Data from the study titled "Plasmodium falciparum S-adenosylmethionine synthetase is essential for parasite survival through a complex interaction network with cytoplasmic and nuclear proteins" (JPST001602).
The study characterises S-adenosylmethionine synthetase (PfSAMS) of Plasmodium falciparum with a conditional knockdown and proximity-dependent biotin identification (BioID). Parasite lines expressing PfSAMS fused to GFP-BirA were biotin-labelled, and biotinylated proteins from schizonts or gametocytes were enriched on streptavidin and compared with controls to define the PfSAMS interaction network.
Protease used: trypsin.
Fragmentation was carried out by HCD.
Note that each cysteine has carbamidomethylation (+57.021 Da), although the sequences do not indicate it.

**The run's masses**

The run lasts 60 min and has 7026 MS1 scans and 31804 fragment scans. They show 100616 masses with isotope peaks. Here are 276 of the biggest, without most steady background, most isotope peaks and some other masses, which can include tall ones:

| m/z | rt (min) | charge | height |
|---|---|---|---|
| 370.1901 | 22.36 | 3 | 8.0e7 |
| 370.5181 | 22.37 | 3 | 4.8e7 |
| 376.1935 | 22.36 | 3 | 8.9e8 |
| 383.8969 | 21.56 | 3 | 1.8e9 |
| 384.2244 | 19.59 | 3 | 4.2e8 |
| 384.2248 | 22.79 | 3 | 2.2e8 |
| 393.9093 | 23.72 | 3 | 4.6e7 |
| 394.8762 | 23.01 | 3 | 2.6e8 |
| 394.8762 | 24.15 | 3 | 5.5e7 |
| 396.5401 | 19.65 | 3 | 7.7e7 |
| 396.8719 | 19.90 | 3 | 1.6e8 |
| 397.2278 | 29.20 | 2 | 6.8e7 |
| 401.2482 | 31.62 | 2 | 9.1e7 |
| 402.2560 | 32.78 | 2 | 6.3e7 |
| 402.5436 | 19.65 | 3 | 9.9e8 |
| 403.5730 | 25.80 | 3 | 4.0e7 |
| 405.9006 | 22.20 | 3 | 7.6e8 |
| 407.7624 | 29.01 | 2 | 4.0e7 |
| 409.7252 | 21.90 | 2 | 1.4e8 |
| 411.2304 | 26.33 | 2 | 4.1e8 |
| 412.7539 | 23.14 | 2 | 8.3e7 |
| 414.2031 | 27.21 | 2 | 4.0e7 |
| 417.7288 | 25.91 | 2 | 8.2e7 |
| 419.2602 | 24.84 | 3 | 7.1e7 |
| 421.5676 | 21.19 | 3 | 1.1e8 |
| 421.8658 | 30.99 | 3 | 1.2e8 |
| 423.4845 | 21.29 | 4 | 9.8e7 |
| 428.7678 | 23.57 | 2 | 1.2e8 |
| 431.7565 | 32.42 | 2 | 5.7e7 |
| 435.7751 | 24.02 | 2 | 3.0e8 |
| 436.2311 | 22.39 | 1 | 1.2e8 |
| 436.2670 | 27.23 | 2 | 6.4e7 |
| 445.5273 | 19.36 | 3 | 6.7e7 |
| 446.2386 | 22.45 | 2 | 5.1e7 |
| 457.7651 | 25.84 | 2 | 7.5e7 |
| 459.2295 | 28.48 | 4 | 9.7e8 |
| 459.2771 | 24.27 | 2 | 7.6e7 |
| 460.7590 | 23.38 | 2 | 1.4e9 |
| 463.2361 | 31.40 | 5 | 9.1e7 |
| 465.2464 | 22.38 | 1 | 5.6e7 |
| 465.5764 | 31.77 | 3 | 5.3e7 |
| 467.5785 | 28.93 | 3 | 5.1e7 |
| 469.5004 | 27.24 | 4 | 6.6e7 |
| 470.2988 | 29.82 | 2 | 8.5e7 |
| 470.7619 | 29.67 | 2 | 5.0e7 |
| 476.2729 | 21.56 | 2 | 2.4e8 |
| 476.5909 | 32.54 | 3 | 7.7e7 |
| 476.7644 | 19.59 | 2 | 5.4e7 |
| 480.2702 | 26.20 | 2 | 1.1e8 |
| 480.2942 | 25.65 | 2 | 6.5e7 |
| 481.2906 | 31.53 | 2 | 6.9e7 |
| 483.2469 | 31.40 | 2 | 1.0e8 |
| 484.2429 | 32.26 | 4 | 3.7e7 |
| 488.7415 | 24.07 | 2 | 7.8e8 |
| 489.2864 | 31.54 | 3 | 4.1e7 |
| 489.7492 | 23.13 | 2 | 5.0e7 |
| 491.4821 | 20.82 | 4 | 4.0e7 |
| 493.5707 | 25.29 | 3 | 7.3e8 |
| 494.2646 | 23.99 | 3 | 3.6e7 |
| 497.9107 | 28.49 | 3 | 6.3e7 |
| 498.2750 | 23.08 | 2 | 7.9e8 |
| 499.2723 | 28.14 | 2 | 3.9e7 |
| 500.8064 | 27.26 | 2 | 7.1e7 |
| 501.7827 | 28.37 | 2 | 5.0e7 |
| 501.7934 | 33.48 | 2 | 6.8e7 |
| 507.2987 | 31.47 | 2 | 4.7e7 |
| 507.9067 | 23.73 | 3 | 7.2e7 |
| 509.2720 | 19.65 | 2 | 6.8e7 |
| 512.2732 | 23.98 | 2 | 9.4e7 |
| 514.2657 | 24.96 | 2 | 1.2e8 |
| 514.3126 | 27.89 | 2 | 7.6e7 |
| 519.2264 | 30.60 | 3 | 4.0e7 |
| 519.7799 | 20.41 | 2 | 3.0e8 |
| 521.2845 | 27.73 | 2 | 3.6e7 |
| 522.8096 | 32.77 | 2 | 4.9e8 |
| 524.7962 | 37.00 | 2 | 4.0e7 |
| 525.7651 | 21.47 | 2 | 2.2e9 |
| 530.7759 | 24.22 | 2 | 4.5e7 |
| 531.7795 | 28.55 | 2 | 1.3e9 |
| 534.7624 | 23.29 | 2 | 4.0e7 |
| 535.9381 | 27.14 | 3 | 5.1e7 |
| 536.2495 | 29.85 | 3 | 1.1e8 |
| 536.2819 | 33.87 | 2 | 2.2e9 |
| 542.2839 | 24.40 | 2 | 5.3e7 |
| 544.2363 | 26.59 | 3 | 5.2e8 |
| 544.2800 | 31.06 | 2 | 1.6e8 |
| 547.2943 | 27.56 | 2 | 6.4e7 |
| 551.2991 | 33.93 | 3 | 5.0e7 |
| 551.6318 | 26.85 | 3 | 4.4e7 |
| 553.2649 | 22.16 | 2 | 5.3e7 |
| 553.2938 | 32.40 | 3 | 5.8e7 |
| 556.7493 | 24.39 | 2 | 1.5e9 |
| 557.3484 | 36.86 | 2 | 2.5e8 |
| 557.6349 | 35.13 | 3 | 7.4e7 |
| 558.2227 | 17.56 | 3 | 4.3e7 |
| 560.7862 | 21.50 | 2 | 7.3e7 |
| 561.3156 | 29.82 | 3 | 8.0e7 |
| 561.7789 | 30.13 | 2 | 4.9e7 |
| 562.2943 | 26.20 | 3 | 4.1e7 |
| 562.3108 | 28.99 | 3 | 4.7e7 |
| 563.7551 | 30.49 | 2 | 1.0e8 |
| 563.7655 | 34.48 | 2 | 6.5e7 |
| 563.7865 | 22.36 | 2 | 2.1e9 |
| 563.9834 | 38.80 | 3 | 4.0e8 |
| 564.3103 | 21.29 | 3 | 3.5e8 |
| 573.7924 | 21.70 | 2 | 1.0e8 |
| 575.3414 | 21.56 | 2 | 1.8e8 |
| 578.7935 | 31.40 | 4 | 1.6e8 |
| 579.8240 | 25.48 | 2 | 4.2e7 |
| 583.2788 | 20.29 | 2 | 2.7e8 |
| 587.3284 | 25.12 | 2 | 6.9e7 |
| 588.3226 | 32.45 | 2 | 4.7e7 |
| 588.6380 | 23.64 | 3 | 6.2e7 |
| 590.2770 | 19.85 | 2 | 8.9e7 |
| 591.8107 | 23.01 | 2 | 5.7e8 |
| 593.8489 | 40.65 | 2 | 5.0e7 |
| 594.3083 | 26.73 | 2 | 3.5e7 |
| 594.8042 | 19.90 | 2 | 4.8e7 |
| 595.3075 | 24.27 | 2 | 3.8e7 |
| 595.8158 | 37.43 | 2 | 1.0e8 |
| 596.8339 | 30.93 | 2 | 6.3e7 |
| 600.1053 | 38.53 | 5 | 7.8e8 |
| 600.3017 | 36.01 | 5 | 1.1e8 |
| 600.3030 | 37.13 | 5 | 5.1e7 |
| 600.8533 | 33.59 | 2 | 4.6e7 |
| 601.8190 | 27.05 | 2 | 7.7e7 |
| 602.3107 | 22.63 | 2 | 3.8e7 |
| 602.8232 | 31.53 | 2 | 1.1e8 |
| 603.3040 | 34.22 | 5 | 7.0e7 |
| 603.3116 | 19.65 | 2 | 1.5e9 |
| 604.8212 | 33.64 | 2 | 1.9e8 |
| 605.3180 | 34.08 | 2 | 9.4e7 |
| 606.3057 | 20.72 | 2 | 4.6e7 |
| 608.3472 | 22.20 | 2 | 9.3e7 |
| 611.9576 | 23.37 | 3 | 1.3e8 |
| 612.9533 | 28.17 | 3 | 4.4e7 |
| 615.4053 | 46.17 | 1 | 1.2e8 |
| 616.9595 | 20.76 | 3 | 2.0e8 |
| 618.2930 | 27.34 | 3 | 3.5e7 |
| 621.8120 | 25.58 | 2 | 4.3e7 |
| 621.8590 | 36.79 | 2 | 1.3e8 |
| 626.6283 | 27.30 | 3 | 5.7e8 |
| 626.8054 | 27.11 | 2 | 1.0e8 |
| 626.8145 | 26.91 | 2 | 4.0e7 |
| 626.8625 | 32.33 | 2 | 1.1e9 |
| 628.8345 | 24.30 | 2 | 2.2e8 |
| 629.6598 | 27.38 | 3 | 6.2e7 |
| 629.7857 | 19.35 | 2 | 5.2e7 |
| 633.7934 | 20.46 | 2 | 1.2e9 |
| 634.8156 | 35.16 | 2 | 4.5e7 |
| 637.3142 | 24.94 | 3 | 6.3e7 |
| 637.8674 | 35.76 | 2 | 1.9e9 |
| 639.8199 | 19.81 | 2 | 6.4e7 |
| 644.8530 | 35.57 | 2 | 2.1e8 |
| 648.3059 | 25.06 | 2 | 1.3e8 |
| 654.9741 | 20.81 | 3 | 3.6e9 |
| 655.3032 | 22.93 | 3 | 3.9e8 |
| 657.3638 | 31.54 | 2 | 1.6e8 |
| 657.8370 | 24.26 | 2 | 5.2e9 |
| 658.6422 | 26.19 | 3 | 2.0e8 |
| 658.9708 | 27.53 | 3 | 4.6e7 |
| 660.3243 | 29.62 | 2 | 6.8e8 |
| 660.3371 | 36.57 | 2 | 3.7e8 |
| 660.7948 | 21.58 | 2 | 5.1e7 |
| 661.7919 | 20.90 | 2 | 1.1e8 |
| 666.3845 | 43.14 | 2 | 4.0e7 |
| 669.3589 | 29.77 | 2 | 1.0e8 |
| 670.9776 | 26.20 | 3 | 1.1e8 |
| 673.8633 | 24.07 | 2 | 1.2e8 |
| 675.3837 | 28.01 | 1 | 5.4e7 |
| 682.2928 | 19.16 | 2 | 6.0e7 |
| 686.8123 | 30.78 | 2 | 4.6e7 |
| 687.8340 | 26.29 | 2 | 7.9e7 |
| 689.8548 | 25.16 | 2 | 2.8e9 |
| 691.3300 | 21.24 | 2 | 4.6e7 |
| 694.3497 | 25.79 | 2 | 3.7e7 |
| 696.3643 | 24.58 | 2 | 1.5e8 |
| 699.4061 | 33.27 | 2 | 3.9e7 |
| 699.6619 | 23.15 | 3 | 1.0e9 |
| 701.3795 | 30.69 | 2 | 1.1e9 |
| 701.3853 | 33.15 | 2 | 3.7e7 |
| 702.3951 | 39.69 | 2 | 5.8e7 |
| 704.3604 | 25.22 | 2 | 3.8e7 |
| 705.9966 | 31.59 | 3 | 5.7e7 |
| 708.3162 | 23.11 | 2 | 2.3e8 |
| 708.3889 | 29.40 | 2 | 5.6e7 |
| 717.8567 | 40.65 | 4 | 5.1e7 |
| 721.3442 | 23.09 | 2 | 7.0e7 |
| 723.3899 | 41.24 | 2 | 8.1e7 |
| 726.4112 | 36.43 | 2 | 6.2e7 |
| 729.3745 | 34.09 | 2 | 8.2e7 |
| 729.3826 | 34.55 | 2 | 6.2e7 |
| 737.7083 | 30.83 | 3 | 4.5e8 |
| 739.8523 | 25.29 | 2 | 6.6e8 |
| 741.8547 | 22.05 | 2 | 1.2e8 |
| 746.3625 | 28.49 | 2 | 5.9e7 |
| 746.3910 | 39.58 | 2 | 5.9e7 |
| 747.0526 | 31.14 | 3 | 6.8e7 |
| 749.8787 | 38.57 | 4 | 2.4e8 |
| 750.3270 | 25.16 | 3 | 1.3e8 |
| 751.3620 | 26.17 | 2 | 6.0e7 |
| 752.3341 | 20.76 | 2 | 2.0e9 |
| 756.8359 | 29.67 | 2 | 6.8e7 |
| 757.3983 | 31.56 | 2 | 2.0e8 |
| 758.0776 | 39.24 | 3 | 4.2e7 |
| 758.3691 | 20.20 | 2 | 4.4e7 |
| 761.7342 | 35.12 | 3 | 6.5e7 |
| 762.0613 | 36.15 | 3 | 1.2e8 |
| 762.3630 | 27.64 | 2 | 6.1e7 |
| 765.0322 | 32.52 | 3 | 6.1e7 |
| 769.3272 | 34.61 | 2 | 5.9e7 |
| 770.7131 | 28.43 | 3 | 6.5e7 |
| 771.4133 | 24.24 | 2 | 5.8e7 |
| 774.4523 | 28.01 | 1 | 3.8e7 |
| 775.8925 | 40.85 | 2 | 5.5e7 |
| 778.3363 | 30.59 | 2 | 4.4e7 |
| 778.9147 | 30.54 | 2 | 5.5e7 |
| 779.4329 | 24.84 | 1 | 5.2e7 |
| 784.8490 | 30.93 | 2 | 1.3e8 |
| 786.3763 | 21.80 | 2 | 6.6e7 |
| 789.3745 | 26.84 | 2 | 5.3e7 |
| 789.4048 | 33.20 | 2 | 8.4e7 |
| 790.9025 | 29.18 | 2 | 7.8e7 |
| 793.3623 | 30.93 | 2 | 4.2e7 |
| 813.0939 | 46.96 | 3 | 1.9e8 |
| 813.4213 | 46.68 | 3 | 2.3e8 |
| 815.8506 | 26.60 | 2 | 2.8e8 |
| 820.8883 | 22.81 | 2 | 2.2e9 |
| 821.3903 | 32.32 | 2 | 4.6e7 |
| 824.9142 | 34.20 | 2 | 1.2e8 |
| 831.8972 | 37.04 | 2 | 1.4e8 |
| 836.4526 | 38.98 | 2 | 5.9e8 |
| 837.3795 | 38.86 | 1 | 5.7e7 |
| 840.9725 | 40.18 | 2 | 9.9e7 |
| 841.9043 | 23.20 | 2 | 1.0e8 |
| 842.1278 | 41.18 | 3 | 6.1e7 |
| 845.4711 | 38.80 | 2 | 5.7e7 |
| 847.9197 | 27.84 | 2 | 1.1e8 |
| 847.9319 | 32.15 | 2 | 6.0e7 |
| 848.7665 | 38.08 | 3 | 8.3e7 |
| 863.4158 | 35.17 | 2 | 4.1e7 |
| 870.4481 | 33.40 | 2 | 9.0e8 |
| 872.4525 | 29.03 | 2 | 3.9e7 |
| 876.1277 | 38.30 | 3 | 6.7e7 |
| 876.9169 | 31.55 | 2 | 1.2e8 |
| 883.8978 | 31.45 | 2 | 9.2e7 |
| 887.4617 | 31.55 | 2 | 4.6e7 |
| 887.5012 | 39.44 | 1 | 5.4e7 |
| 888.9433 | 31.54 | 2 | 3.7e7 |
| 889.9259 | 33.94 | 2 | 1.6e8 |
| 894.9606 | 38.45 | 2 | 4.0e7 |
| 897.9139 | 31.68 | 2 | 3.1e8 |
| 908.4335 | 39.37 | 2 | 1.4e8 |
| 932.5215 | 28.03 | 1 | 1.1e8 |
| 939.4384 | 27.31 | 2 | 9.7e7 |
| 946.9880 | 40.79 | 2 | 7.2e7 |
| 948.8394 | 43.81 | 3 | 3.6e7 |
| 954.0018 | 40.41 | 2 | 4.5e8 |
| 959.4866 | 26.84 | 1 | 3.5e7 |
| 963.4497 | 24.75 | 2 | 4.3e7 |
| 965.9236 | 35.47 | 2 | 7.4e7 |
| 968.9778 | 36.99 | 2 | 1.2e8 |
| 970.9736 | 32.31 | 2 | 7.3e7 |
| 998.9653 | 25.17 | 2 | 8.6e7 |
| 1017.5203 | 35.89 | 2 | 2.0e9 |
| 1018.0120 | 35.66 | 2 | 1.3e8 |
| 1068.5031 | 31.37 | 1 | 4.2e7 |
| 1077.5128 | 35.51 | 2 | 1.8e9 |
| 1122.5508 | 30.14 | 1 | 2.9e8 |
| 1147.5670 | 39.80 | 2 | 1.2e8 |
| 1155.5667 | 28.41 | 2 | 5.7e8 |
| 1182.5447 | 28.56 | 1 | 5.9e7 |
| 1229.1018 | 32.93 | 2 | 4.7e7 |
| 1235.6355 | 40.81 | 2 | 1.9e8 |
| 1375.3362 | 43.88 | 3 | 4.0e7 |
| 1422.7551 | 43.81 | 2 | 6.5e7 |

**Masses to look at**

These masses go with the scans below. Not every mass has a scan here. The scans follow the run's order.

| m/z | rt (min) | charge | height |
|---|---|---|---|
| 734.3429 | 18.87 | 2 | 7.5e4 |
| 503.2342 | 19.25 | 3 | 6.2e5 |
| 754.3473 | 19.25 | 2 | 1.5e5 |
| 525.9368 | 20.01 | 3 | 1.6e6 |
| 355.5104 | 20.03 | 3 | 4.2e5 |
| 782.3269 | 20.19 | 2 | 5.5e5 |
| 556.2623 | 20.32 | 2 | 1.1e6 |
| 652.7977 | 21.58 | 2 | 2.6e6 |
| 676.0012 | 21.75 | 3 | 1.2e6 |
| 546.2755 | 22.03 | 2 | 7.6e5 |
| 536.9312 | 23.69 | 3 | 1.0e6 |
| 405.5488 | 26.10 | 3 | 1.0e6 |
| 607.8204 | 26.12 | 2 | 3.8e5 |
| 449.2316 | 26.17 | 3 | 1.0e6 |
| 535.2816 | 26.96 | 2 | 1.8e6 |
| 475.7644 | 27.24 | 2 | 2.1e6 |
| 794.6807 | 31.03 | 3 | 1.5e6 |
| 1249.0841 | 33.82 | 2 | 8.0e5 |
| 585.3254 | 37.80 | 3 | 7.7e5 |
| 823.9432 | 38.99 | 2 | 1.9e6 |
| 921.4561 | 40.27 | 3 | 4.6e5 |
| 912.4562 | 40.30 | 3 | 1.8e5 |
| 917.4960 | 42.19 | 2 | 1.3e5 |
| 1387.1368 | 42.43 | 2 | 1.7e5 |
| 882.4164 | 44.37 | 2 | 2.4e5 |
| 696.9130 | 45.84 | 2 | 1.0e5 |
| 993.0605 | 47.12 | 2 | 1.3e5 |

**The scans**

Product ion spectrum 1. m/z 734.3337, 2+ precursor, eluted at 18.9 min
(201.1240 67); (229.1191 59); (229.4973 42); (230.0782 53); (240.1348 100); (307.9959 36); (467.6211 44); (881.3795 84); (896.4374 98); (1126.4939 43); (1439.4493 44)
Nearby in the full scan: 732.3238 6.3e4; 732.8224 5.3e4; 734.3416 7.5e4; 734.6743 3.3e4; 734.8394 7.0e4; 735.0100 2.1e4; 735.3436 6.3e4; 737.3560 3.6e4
Labelled peaks: 896.4374 y7 | 229.1191 b2 +ID | 201.1240 a2
Peptide: IDNNDYNTEEIK, 60%

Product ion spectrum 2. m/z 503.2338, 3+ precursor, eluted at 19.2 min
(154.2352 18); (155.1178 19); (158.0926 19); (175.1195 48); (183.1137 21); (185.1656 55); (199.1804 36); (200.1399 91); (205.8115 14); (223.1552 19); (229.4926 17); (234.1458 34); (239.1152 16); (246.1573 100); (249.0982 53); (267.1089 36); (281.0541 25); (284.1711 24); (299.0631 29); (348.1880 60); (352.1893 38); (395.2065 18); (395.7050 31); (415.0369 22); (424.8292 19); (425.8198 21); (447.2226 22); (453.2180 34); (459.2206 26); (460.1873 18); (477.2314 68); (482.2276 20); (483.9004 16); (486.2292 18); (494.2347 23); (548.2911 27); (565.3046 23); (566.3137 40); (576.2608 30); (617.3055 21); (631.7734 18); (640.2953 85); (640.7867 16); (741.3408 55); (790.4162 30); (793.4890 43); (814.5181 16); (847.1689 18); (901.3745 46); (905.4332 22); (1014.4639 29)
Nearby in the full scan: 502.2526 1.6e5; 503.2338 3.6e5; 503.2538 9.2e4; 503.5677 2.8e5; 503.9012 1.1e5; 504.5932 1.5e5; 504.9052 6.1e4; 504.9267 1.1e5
Labelled peaks: 234.1458 y2 +SK | 348.1880 y3 +N | 477.2314 y4 +E | 239.1152 y4^2+ | 640.2953 y5 +Y | 741.3408 y6 +T | 901.3745 y7 +C | 1014.4639 y8 +L | 576.2608 y9^2+ +H | 640.7867 y10^2+ +E | 494.2347 b4 | 459.2206 y4-H2O | 631.7734 y10-H2O^2+ | 200.1399 a2
Peptide: NLEHLCTYENSK, 99%

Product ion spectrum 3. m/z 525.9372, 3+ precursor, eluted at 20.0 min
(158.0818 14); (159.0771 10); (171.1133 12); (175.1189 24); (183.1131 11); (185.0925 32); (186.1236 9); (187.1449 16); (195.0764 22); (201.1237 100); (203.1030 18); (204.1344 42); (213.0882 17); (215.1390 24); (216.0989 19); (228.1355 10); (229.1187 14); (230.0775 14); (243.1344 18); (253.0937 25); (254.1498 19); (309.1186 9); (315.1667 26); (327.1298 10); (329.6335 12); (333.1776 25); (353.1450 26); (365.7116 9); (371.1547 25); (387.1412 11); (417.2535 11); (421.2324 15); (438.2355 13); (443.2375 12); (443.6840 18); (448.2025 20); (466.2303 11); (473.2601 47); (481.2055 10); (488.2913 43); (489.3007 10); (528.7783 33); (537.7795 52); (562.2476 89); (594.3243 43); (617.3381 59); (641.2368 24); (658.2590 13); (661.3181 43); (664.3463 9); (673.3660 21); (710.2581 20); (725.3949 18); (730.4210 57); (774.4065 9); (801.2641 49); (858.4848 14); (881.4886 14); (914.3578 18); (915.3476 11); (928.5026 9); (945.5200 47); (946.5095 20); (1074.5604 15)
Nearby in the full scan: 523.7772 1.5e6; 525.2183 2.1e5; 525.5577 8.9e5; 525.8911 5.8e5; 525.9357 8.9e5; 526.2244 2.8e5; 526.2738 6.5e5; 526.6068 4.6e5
Labelled peaks: 175.1189 y1 +R | 417.2535 y3 +NK | 488.2913 y4 +A | 617.3381 y5 +E | 730.4210 y6 +L | 365.7116 y6^2+ | 858.4848 y7 +Q | 945.5200 y8 +S | 473.2601 y8^2+ | 1074.5604 y9 +E | 537.7795 y9^2+ | 594.3243 y10^2+ +L | 673.3660 y12^2+ +GT | 421.2324 y7-NH3^2+ | 928.5026 y8-NH3 | 528.7783 y9-H2O^2+ | 664.3463 y12-H2O^2+ | 213.0882 b2-H2O | 371.1547 b4-H2O | 203.1030 a2
Peptide: ETGTLESQLEANKR, 99%
Likely interfering peptide: DLDHCCLVNDEGK (3+, m/z 525.56): 204.1344 y2 | 229.1187 b2 | 333.1776 y3 | 448.2025 y4 | 481.2055 b4 | 562.2476 y5 | 641.2368 b5 | 661.3181 y6 | 801.2641 b6

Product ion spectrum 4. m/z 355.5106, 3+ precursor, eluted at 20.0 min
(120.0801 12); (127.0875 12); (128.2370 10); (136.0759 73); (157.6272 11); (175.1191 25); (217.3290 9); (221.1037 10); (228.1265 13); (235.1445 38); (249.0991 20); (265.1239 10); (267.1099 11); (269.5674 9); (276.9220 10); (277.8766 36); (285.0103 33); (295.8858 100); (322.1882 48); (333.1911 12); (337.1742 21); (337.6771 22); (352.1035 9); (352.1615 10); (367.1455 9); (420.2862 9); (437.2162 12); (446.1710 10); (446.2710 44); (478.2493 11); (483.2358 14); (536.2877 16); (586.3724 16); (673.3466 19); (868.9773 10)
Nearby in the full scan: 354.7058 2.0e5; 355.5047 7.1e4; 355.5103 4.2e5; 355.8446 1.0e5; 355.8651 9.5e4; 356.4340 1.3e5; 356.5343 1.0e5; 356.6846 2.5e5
Labelled peaks: 175.1191 y1 +R | 322.1882 y2 +F | 437.2162 y3 +D | 536.2877 y4 +V | 673.3466 y5 +H | 337.1742 y5^2+ | 483.2358 y7^2+ +YE | 265.1239 b4^2+ | 235.1445 a2 | 352.1615 int HVD | 120.0801 Imm-F | 136.0759 Imm-Y
Peptide: VYEHVDFR, 99%

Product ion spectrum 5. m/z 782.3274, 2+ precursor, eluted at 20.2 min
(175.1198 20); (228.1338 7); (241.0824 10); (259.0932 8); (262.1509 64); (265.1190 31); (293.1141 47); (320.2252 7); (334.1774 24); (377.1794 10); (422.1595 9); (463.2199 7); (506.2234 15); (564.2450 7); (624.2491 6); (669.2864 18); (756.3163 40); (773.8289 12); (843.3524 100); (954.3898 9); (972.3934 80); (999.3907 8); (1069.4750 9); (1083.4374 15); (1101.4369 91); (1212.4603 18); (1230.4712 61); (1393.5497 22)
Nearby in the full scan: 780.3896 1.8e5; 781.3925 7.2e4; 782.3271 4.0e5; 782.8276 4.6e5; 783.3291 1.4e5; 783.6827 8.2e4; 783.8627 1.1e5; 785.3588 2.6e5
Labelled peaks: 175.1198 y1 +R | 262.1509 y2 +S | 377.1794 y3 +D | 506.2234 y4 +E | 669.2864 y5 +Y | 756.3163 y6 +S | 843.3524 y7 +S | 972.3934 y8 +E | 1101.4369 y9 +E | 1230.4712 y10 +E | 1393.5497 y11 +Y | 334.1774 b3 +GLY | 463.2199 b4 +E | 954.3898 y8-H2O | 1212.4603 y10-H2O | 241.0824 int EE-H2O | 259.0932 int EE | 265.1190 int YE-CO | 293.1141 int YE | 422.1595 int YEE
Peptide: GLYEEESSYEDSR, 99%

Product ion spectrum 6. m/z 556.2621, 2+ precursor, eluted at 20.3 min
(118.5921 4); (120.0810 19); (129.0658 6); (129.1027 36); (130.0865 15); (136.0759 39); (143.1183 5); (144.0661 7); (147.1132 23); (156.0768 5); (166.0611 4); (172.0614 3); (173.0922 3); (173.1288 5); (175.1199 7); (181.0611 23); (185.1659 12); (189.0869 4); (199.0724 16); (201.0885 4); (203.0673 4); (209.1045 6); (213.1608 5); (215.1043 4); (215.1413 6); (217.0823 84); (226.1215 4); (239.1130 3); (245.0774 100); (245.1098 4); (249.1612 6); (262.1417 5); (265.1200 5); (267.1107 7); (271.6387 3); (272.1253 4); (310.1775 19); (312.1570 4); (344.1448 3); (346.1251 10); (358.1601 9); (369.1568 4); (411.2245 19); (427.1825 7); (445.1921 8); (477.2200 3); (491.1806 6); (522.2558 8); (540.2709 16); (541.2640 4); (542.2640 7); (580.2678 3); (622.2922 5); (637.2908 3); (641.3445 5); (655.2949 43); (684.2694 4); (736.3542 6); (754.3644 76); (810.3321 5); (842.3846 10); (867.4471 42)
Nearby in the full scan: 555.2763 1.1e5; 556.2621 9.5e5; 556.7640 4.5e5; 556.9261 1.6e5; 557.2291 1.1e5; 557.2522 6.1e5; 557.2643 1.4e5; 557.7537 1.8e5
Labelled peaks: 147.1132 y1 +K | 310.1775 y2 +Y | 411.2245 y3 +T | 540.2709 y4 +E | 655.2949 y5 +D | 754.3644 y6 +V | 867.4471 y7 +I | 245.0774 b2 +DE | 358.1601 b3 +I | 129.1027 y1-H2O | 130.0865 y1-NH3 | 522.2558 y4-H2O | 637.2908 y5-H2O | 736.3542 y6-H2O | 217.0823 a2 | 185.1659 int IV-CO | 213.1608 int IV | 215.1043 int VD | 265.1200 int TY | 344.1448 int VDE | 346.1251 int DET | 445.1921 int VDET | 136.0759 Imm-Y
Peptide: DEIVDETYK, 99%

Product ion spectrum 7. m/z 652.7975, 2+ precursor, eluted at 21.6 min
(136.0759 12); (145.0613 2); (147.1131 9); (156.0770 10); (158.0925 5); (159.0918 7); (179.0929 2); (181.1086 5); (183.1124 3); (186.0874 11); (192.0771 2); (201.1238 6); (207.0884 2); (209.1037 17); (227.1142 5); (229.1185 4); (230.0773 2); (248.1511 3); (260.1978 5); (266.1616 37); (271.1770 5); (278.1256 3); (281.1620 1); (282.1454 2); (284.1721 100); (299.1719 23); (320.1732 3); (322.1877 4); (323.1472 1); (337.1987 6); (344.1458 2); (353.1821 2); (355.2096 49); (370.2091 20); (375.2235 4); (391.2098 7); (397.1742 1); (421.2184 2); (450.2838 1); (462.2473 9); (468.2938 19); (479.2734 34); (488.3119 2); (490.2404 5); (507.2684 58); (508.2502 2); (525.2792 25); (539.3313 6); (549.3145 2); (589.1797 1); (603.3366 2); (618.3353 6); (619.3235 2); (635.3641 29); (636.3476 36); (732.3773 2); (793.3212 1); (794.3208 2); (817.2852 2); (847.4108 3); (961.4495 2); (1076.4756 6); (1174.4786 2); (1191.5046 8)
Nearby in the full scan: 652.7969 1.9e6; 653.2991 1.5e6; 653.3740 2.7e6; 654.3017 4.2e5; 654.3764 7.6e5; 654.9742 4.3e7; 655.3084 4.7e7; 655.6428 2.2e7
Labelled peaks: 147.1131 y1 +K | 260.1978 y2 +I | 375.2235 y3 +D | 488.3119 y4 +I | 603.3366 y5 +D | 732.3773 y6 +E | 847.4108 y7 +D | 961.4495 y8 +N | 1076.4756 y9 +D | 1191.5046 y10 +D | 229.1185 b2 +ID | 344.1458 b3 +D | 817.2852 b7 | 1174.4786 y10-NH3 | 201.1238 a2
Peptide: IDDNDEDIDIK, 90%

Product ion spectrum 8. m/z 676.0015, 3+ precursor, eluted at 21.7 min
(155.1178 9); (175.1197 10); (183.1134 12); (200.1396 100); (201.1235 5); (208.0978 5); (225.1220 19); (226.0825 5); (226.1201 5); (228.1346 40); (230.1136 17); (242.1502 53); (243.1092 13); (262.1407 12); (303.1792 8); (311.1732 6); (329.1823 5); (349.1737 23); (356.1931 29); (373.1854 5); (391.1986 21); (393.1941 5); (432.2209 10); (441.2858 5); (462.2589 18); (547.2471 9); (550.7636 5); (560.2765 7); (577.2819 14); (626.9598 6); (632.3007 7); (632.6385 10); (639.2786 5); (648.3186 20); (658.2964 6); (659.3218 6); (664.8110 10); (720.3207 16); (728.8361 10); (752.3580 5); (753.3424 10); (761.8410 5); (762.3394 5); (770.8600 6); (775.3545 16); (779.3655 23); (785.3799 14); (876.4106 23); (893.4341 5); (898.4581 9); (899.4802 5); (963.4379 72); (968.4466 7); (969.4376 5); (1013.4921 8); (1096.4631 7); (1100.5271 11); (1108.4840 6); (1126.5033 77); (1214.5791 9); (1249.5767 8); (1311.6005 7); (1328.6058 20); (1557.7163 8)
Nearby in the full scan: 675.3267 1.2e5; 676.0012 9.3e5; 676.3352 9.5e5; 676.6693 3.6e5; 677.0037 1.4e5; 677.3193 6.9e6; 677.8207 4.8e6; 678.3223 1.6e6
Labelled peaks: 262.1407 y2 +DK | 349.1737 y3 +S | 462.2589 y4 +I | 577.2819 y5 +D | 648.3186 y6 +A | 785.3799 y7 +H | 393.1941 y7^2+ | 898.4581 y8 +L | 1100.5271 y10 +SD | 550.7636 y10^2+ | 1214.5791 y11 +N | 1328.6058 y12 +N | 664.8110 y12^2+ | 728.8361 y13^2+ +Q | 1557.7163 y14 +T | 779.3655 y14^2+ | 242.1502 b2 +IQ | 356.1931 b3 +N | 1013.4921 b9 | 1311.6005 y12-NH3 | 720.3207 y13-NH3^2+ | 770.8600 y14-NH3^2+ | 225.1220 b2-NH3 | 311.1732 int NIT-H2O | 329.1823 int NIT
Peptide: IQNITQNNSDLHADISDK, 99%

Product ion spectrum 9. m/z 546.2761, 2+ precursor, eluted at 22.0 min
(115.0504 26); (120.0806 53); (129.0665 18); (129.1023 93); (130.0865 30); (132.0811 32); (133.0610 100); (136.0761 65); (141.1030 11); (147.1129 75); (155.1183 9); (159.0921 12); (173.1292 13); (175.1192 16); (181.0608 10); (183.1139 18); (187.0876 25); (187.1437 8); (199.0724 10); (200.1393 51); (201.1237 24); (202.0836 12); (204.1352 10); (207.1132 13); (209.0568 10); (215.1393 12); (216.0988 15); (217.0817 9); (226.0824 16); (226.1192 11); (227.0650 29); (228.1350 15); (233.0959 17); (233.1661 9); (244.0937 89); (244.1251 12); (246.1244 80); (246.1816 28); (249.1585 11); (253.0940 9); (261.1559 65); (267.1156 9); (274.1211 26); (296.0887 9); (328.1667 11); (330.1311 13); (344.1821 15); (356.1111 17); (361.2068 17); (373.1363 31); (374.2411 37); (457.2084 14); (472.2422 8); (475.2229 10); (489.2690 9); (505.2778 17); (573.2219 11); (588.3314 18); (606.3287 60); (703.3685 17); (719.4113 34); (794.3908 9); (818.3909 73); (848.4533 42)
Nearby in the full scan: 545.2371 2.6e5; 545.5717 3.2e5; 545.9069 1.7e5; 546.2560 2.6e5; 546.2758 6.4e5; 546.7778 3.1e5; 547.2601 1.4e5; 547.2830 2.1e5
Labelled peaks: 147.1129 y1 +K | 261.1559 y2 +N | 374.2411 y3 +I | 505.2778 y4 +M | 606.3287 y5 +T | 719.4113 y6 +I | 848.4533 y7 +E | 244.0937 b2 +DQ | 373.1363 b3 +E | 129.1023 y1-H2O | 130.0865 y1-NH3 | 226.0824 b2-H2O | 227.0650 b2-NH3 | 356.1111 b3-NH3 | 216.0988 a2 | 344.1821 int EIT | 472.2422 int QEIT | 475.2229 int EITM
Peptide: DQEITMINK, 99%

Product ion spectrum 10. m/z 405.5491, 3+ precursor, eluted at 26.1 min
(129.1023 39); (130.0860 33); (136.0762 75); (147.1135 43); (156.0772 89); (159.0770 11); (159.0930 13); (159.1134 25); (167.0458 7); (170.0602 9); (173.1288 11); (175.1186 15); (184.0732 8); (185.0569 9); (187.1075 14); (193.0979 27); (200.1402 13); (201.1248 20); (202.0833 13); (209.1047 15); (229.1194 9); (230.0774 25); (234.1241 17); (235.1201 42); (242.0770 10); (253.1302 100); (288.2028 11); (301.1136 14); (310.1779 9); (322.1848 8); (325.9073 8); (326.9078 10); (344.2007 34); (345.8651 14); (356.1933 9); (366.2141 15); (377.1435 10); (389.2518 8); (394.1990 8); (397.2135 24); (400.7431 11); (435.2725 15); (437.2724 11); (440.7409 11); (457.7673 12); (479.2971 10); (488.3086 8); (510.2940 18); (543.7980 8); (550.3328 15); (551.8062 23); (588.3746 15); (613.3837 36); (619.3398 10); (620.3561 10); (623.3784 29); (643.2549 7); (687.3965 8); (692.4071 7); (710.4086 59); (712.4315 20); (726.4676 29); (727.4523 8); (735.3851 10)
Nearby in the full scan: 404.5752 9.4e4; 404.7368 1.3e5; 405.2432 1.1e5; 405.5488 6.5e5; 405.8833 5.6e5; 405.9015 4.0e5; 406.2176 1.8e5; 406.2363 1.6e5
Labelled peaks: 156.0772 y1 +H | 253.1302 y2 +P | 366.2141 y3 +L | 479.2971 y4 +L | 550.3328 y5 +A | 687.3965 y6 +H | 344.2007 y6^2+ | 400.7431 y7^2+ +I | 457.7673 y8^2+ +N | 230.0774 b2 +ND | 301.1136 b3 +A | 235.1201 y2-H2O | 202.0833 a2 | 435.2725 int IHAL
Peptide: NDANIHALLPH, 99%

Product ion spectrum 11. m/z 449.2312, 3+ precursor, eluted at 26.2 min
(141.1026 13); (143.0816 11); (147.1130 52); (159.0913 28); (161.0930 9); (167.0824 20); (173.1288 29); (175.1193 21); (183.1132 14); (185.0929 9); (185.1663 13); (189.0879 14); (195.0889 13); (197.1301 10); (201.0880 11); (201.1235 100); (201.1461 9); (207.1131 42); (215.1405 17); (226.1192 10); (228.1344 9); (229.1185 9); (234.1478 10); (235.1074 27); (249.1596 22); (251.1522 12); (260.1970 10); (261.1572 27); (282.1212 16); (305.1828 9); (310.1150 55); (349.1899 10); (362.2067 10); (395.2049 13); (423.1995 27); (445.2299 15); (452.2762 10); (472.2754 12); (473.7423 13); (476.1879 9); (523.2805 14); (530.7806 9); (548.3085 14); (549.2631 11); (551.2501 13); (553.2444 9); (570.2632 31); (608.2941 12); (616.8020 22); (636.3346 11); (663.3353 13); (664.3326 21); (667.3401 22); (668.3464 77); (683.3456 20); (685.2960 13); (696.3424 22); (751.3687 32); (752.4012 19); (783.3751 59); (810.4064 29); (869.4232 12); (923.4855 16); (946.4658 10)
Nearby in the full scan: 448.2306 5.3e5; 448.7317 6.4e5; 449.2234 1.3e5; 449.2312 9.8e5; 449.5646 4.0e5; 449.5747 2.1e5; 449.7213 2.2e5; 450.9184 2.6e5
Labelled peaks: 147.1130 y1 +K | 261.1572 y2 +N | 362.2067 y3 +T | 548.3085 y5 +VS | 663.3353 y6 +D | 810.4064 y7 +F | 923.4855 y8 +I | 530.7806 y9^2+ +H | 616.8020 y11^2+ +N[+0.9840]G | 229.1185 b2 +LN[+0.9840] | 423.1995 b4 +GH | 683.3456 b6 +IF | 608.2941 y11-NH3^2+ | 201.1235 a2 | 395.2049 a4 | 310.1150 int N[+0.9840]GH
Peptide: LN[+0.9840]GHIFDVSTNK, 95%

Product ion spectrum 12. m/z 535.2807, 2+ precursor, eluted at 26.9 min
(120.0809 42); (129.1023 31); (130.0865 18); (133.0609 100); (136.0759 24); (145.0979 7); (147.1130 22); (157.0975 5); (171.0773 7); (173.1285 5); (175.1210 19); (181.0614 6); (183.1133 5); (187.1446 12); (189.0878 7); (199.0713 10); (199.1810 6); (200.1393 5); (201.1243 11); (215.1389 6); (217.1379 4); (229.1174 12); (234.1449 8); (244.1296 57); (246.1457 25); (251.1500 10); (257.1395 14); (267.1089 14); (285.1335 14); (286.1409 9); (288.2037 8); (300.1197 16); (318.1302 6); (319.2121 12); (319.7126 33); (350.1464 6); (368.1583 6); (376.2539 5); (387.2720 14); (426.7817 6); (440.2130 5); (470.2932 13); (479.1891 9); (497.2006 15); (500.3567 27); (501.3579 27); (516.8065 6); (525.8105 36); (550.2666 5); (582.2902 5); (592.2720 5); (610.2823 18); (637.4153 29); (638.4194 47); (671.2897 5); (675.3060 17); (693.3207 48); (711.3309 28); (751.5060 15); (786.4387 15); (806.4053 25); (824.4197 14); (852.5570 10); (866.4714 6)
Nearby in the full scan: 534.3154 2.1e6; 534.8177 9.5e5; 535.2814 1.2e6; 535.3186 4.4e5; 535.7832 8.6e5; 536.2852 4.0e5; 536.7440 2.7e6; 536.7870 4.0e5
Labelled peaks: 133.0609 y1 +N | 246.1457 y2 +L | 267.1089 b2 +EH | 368.1583 b3 +T | 497.2006 b4 +E | 610.2823 b5 +I | 711.3309 b6 +T | 824.4197 b7 +I | 229.1174 y2-NH3 | 350.1464 b3-H2O | 479.1891 b4-H2O | 592.2720 b5-H2O | 693.3207 b6-H2O | 806.4053 b7-H2O | 582.2902 a5
Peptide: EHTEITILN, 99%

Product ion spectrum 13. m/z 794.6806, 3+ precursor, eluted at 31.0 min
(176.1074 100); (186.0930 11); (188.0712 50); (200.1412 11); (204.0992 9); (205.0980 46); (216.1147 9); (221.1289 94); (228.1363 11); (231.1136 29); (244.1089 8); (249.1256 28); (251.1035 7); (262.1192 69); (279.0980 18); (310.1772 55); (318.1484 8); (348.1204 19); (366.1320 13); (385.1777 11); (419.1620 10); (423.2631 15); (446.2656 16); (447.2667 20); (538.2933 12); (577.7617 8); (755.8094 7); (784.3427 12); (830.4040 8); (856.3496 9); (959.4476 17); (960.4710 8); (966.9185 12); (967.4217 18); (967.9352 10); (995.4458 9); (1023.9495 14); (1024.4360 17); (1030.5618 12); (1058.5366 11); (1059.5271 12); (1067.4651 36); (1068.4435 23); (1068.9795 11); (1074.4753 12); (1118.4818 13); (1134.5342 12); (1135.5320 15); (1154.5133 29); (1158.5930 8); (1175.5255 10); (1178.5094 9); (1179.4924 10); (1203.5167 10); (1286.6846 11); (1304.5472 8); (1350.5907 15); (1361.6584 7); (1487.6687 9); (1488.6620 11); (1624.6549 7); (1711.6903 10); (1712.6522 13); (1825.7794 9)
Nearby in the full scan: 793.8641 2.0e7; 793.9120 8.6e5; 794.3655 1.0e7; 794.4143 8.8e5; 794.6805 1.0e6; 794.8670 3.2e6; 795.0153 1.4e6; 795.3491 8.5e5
Labelled peaks: 310.1772 y2 +YK | 423.2631 y3 +I | 538.2933 y4 +D | 830.4040 y6 +YE | 959.4476 y7 +E | 1074.4753 y8 +D | 1203.5167 y9 +E | 1350.5907 y10 +F | 966.9185 y15^2+ | 995.4458 y16^2+ +G | 1023.9495 y17^2+ +G | 1067.4651 y18^2+ +S | 249.1256 b2 +FT | 1118.4818 b19^2+ | 231.1136 b2-H2O | 318.1484 b3-H2O | 221.1289 a2 | 967.4217 y15^2+ isotope
Peptide: FTSGGPSFNHFEDEYEDIYK, 99%

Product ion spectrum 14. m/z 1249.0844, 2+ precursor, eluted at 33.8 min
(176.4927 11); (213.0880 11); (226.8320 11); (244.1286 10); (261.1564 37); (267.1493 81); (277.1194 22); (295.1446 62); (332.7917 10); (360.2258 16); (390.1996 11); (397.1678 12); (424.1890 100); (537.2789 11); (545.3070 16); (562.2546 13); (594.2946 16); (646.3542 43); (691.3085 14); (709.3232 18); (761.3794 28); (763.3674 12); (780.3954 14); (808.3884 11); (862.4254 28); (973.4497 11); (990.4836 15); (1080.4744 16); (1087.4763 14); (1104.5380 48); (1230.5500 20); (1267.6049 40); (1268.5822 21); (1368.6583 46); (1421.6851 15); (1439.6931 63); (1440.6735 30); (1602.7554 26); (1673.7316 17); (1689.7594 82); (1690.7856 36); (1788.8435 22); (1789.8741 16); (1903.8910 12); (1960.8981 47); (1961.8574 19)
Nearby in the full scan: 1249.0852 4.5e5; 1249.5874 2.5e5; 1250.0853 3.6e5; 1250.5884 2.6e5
Labelled peaks: 261.1564 y2 +NK | 360.2258 y3 +V | 545.3070 y5 +NA | 646.3542 y6 +T | 761.3794 y7 +D | 862.4254 y8 +T | 990.4836 y9 +Q | 1104.5380 y10 +N | 1267.6049 y11 +Y | 1368.6583 y12 +T | 1439.6931 y13 +A | 1602.7554 y14 +Y | 1689.7594 y15 +S | 1788.8435 y16 +V | 1903.8910 y17 +D | 1960.8981 y18 +G | 295.1446 b2 +FF | 424.1890 b3 +E | 537.2789 b4 +I | 594.2946 b5 +G | 709.3232 b6 +D | 808.3884 b7 +V | 1230.5500 b11 | 244.1286 y2-NH3 | 973.4497 y9-NH3 | 1421.6851 y13-H2O | 691.3085 b6-H2O | 267.1493 a2 | 780.3954 a7 | 277.1194 int FE
Peptide: FFEIGDVSYATYNQTDTNAVNK, 99%

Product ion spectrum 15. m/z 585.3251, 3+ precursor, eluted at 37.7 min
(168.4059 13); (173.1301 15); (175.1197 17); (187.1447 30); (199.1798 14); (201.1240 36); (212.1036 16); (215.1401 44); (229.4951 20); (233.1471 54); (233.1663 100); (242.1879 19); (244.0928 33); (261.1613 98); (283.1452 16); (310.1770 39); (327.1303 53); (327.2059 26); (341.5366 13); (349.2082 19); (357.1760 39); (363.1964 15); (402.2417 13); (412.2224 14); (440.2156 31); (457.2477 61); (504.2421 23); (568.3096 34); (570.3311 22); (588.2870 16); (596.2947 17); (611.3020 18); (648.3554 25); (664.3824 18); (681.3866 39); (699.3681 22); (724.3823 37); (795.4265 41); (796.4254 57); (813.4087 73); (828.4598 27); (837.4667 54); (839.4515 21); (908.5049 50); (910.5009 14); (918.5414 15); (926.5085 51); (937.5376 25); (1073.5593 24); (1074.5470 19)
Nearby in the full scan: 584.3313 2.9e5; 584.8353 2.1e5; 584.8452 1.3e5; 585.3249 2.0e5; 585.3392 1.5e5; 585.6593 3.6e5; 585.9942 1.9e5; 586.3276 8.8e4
Labelled peaks: 310.1770 y2 +YK | 457.2477 y3 +F | 570.3311 y4 +I | 699.3681 y5 +E | 813.4087 y6 +N | 926.5085 y7 +I | 1073.5593 y8 +F | 242.1879 b2 +IK | 568.3096 b5 +PND | 681.3866 b6 +I | 828.4598 b7 +F | 440.2156 y3-NH3 | 908.5049 y7-H2O | 795.4265 b13-H2O^2+ | 327.1303 int PND | 357.1760 int INE | 504.2421 int FINE
Peptide: IKPNDIFINEIFYK, 99%

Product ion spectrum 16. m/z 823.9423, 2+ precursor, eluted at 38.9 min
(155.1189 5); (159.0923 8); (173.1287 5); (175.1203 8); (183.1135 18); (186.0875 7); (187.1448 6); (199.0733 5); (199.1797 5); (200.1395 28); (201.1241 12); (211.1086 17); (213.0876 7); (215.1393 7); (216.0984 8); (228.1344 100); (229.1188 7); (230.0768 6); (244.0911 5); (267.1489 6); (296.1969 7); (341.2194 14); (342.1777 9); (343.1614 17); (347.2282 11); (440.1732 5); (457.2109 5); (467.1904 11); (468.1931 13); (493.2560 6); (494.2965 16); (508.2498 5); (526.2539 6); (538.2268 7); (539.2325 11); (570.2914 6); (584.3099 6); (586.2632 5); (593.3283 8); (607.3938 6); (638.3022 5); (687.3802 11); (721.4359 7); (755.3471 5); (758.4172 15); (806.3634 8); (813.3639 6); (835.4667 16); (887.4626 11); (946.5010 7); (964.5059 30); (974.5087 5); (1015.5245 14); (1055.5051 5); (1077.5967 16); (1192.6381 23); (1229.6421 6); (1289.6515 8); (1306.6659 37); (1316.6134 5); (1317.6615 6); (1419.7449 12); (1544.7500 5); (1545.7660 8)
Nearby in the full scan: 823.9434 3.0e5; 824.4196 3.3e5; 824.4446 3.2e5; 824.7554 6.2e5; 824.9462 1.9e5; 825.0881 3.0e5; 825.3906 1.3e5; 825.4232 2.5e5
Labelled peaks: 347.2282 y3 +TVK | 494.2965 y4 +F | 721.4359 y6 +NL | 835.4667 y7 +N | 964.5059 y8 +E | 1077.5967 y9 +I | 1192.6381 y10 +D | 1306.6659 y11 +N | 1419.7449 y12 +I | 228.1344 b2 +IN | 341.2194 b3 +I | 570.2914 b5 +ND | 946.5010 y8-H2O | 1289.6515 y11-NH3 | 211.1086 b2-NH3 | 200.1395 a2 | 173.1287 int TV-CO | 183.1135 int TV-H2O | 201.1241 int TV | 216.0984 int EN-CO | 229.1188 int DI | 230.0768 int ND | 244.0911 int EN | 342.1777 int NIN | 343.1614 int IND
Peptide: ININDIENNLFTVK, 99%

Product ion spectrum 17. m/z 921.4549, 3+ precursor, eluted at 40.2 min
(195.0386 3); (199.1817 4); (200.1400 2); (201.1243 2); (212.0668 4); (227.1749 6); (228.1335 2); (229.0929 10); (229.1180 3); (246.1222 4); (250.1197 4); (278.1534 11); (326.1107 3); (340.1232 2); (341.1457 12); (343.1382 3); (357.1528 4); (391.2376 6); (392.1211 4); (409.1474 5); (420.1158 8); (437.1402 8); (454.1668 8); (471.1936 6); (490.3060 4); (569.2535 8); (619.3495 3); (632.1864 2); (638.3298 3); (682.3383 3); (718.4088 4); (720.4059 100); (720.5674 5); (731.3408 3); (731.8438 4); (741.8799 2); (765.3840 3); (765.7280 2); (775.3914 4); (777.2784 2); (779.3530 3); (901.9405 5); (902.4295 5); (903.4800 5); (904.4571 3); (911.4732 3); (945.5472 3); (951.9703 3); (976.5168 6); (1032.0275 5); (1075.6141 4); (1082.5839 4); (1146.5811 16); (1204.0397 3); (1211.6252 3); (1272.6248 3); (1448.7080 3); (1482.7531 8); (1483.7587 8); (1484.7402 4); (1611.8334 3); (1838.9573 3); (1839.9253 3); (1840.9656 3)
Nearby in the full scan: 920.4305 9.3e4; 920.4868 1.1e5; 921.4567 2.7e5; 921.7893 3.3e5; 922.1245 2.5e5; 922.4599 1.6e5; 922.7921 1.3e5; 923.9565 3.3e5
Labelled peaks: 278.1534 y2 +MK | 391.2376 y3 +I | 490.3060 y4 +V | 619.3495 y5 +E | 718.4088 y6 +V | 945.5472 y8 +NI | 1082.5839 y9 +H | 1211.6252 y10 +E | 1482.7531 y13 +GDV | 741.8799 y13^2+ | 1838.9573 y16 +DIQ | 976.5168 y17^2+ +I | 1146.5811 y20^2+ +PDQ | 357.1528 b4 | 471.1936 b5 +N | 911.4732 y16-NH3^2+ | 1032.0275 y18-NH3^2+ | 340.1232 b4-NH3 | 454.1668 b5-NH3 | 341.1457 int PDQ | 343.1382 int NNN | 569.2535 int PDQID | 682.3383 int PDQIDI | 1483.7587 y13 isotope
Peptide: GANNNPDQIDIQGDVEHNIVEVIMK, 99%

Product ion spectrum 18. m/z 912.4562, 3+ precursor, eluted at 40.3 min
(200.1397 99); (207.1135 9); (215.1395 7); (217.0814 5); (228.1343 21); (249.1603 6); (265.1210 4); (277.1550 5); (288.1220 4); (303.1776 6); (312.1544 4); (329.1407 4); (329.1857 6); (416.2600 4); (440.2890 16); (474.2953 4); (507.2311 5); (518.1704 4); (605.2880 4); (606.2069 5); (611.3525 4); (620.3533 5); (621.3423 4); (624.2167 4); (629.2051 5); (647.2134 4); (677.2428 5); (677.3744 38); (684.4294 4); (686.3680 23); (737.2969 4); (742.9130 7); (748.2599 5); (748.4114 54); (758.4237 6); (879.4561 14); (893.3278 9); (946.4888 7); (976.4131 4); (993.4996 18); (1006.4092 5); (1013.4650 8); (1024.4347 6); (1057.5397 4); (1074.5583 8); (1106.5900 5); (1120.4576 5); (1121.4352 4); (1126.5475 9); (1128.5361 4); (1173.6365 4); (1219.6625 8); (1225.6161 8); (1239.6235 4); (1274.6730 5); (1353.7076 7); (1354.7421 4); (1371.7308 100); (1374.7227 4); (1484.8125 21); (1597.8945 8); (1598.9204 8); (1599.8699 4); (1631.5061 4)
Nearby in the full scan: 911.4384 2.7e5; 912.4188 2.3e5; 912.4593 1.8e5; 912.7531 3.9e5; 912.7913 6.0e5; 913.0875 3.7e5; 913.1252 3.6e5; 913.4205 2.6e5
Labelled peaks: 474.2953 y4 | 611.3525 y5 +H | 758.4237 y6 +F | 946.4888 y8 +ST | 1074.5583 y9 +Q | 1173.6365 y10 +V | 1274.6730 y11 +T | 1371.7308 y12 +P | 686.3680 y12^2+ | 1484.8125 y13 +I | 742.9130 y13^2+ | 1597.8945 y14 +I | 228.1343 b2 +NI | 329.1857 b3 +T | 1057.5397 y9-NH3 | 1353.7076 y12-H2O | 312.1544 b3-NH3 | 1120.4576 b10-H2O | 1121.4352 b10-NH3 | 200.1397 a2 | 215.1395 int IT | 217.0814 int TD | 249.1603 int YI-CO | 265.1210 int TY | 277.1550 int YI | 288.1220 int TDA
Peptide: NITDADDETYIIPTVQSTFHDIVK, 99%

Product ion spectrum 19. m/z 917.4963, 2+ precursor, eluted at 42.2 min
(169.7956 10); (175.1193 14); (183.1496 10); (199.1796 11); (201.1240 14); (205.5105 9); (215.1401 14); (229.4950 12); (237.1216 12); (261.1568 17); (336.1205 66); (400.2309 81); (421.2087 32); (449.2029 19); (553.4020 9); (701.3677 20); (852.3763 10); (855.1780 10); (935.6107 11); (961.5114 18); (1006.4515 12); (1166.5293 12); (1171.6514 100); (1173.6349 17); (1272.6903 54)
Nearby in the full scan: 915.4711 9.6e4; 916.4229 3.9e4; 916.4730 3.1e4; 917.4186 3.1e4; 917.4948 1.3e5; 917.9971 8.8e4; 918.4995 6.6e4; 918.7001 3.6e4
Labelled peaks: 175.1193 y1 +R | 400.2309 y3 +PQ | 701.3677 y6 +SVD | 961.5114 y8 +FI | 1171.6514 y10 +PI | 1272.6903 y11 +T | 336.1205 b3 +YGD | 449.2029 b4 +I | 421.2087 a4 | 201.1240 int IS | 215.1401 int IT
Peptide: YGDIITPIFISVDPQR, 99%

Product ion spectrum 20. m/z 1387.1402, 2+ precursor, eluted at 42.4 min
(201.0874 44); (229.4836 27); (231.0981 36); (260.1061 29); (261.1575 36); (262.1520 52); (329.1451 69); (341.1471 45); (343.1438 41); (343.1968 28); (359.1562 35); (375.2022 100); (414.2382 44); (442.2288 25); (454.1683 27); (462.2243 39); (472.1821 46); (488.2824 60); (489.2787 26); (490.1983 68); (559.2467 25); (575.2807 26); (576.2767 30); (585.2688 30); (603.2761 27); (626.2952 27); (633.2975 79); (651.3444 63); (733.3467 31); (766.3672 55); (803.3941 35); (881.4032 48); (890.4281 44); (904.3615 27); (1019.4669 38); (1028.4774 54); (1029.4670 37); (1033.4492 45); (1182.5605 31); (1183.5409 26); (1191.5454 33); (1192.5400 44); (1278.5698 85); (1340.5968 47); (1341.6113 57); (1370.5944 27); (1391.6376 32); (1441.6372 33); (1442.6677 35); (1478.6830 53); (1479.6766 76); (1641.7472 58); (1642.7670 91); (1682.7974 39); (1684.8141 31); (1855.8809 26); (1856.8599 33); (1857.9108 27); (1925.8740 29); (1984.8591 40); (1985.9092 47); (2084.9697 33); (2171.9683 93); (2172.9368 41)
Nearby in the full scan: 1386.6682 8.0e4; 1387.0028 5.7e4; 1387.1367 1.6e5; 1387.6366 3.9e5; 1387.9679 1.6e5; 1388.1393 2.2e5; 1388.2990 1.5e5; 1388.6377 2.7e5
Labelled peaks: 261.1575 y2 +NK | 375.2022 y3 +N | 488.2824 y4 +I | 651.3444 y5 +Y | 766.3672 y6 +D | 881.4032 y7 +D | 1028.4774 y8 +F | 1191.5454 y9 +Y | 1278.5698 y10 +S | 1391.6376 y11 +L | 1478.6830 y12 +S | 1641.7472 y13 +Y | 1984.8591 y16 +EDV | 260.1061 b3 +MGA | 490.1983 b5 +TE | 603.2761 b6 +I | 1033.4492 b10 | 343.1438 b4-H2O | 472.1821 b5-H2O | 585.2688 b6-H2O | 359.1562 int GATE | 1192.5400 y9 isotope | 1479.6766 y12 isotope
Peptide: MGATEISVEDVYSLSYFDDYINNK, 99%

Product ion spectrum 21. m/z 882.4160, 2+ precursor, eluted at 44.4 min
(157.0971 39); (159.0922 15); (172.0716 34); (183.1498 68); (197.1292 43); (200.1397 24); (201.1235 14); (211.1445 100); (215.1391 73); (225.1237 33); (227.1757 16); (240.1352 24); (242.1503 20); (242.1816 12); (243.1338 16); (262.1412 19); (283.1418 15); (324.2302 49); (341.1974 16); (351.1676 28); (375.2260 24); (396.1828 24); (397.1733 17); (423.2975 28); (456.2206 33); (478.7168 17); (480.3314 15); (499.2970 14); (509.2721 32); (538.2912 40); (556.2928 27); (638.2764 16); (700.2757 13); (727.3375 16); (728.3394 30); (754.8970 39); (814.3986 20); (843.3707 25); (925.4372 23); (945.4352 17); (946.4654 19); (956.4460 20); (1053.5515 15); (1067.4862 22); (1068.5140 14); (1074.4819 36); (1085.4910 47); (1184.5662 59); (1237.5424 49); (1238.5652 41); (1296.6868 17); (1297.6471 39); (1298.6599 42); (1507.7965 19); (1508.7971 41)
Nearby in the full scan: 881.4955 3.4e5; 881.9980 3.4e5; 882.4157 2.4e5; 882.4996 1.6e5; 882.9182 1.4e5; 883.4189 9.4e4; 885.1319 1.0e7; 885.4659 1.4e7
Labelled peaks: 262.1412 y2 +DK | 375.2260 y3 +I | 538.2912 y4 +Y | 814.3986 y6 +FE | 945.4352 y7 +M | 1074.4819 y8 +E | 1237.5424 y9 +Y | 243.1338 b2 +EL | 225.1237 b2-H2O | 396.1828 b4-H2O | 397.1733 b4-NH3 | 509.2721 b5-H2O | 215.1391 a2
Peptide: ELGNIYEMFEYIDK, 99%

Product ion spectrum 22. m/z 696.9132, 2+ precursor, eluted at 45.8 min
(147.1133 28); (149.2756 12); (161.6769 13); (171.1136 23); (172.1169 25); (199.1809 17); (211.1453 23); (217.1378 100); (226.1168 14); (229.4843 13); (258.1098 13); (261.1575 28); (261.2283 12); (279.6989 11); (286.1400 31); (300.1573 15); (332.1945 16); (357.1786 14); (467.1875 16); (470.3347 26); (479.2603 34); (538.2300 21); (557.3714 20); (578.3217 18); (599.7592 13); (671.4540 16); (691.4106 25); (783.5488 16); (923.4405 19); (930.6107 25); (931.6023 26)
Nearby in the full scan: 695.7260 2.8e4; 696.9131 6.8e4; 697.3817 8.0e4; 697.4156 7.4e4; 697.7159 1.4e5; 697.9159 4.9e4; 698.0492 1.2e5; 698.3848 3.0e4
Labelled peaks: 147.1133 y1 +K | 470.3347 y4 +PII | 557.3714 y5 +S | 783.5488 y7 +LL | 930.6107 y8 +F | 171.1136 b2 +GL
Peptide: GLYEFLLSPIIK, 99%

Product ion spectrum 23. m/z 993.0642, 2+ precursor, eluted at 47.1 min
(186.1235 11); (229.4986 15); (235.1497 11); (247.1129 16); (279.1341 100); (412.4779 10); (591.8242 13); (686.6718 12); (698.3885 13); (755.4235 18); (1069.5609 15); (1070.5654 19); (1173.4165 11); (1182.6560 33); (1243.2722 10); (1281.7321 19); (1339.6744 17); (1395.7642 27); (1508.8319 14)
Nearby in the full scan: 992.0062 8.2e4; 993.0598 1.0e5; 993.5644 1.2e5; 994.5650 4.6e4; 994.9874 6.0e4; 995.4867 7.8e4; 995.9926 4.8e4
Labelled peaks: 279.1341 y2 +PY | 1069.5609 b9 | 1182.6560 b10 +I | 591.8242 b10^2+ | 1281.7321 b11 +V | 1395.7642 b12 +N | 698.3885 b12^2+ | 1508.8319 b13 +I | 1070.5654 b9 isotope
Peptide: LVTINHIYDIVNIVVPY, 90%

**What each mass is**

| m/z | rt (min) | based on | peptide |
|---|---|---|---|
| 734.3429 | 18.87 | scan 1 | IDNNDYNTEEIK (uncertain) |
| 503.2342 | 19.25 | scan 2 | NLEHLCTYENSK |
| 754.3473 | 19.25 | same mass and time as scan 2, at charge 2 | NLEHLCTYENSK |
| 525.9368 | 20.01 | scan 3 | ETGTLESQLEANKR |
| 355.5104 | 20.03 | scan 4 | VYEHVDFR |
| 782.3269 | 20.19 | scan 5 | GLYEEESSYEDSR |
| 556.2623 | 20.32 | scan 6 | DEIVDETYK |
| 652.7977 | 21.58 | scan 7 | IDDNDEDIDIK |
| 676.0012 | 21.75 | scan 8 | IQNITQNNSDLHADISDK |
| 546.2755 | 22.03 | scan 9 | DQEITMINK |
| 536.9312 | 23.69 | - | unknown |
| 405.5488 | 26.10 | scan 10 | NDANIHALLPH |
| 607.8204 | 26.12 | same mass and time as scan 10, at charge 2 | NDANIHALLPH |
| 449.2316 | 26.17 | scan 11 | LN[+0.9840]GHIFDVSTNK |
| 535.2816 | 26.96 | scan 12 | EHTEITILN |
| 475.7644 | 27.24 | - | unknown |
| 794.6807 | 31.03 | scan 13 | FTSGGPSFNHFEDEYEDIYK |
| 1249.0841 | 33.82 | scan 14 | FFEIGDVSYATYNQTDTNAVNK |
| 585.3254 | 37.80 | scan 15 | IKPNDIFINEIFYK |
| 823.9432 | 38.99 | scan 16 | ININDIENNLFTVK |
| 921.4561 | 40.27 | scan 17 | GANNNPDQIDIQGDVEHNIVEVIMK |
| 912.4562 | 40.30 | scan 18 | NITDADDETYIIPTVQSTFHDIVK |
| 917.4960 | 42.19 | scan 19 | YGDIITPIFISVDPQR |
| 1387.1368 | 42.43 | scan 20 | MGATEISVEDVYSLSYFDDYINNK |
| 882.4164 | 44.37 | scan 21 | ELGNIYEMFEYIDK |
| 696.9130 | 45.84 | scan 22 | GLYEFLLSPIIK |
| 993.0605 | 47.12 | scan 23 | LVTINHIYDIVNIVVPY |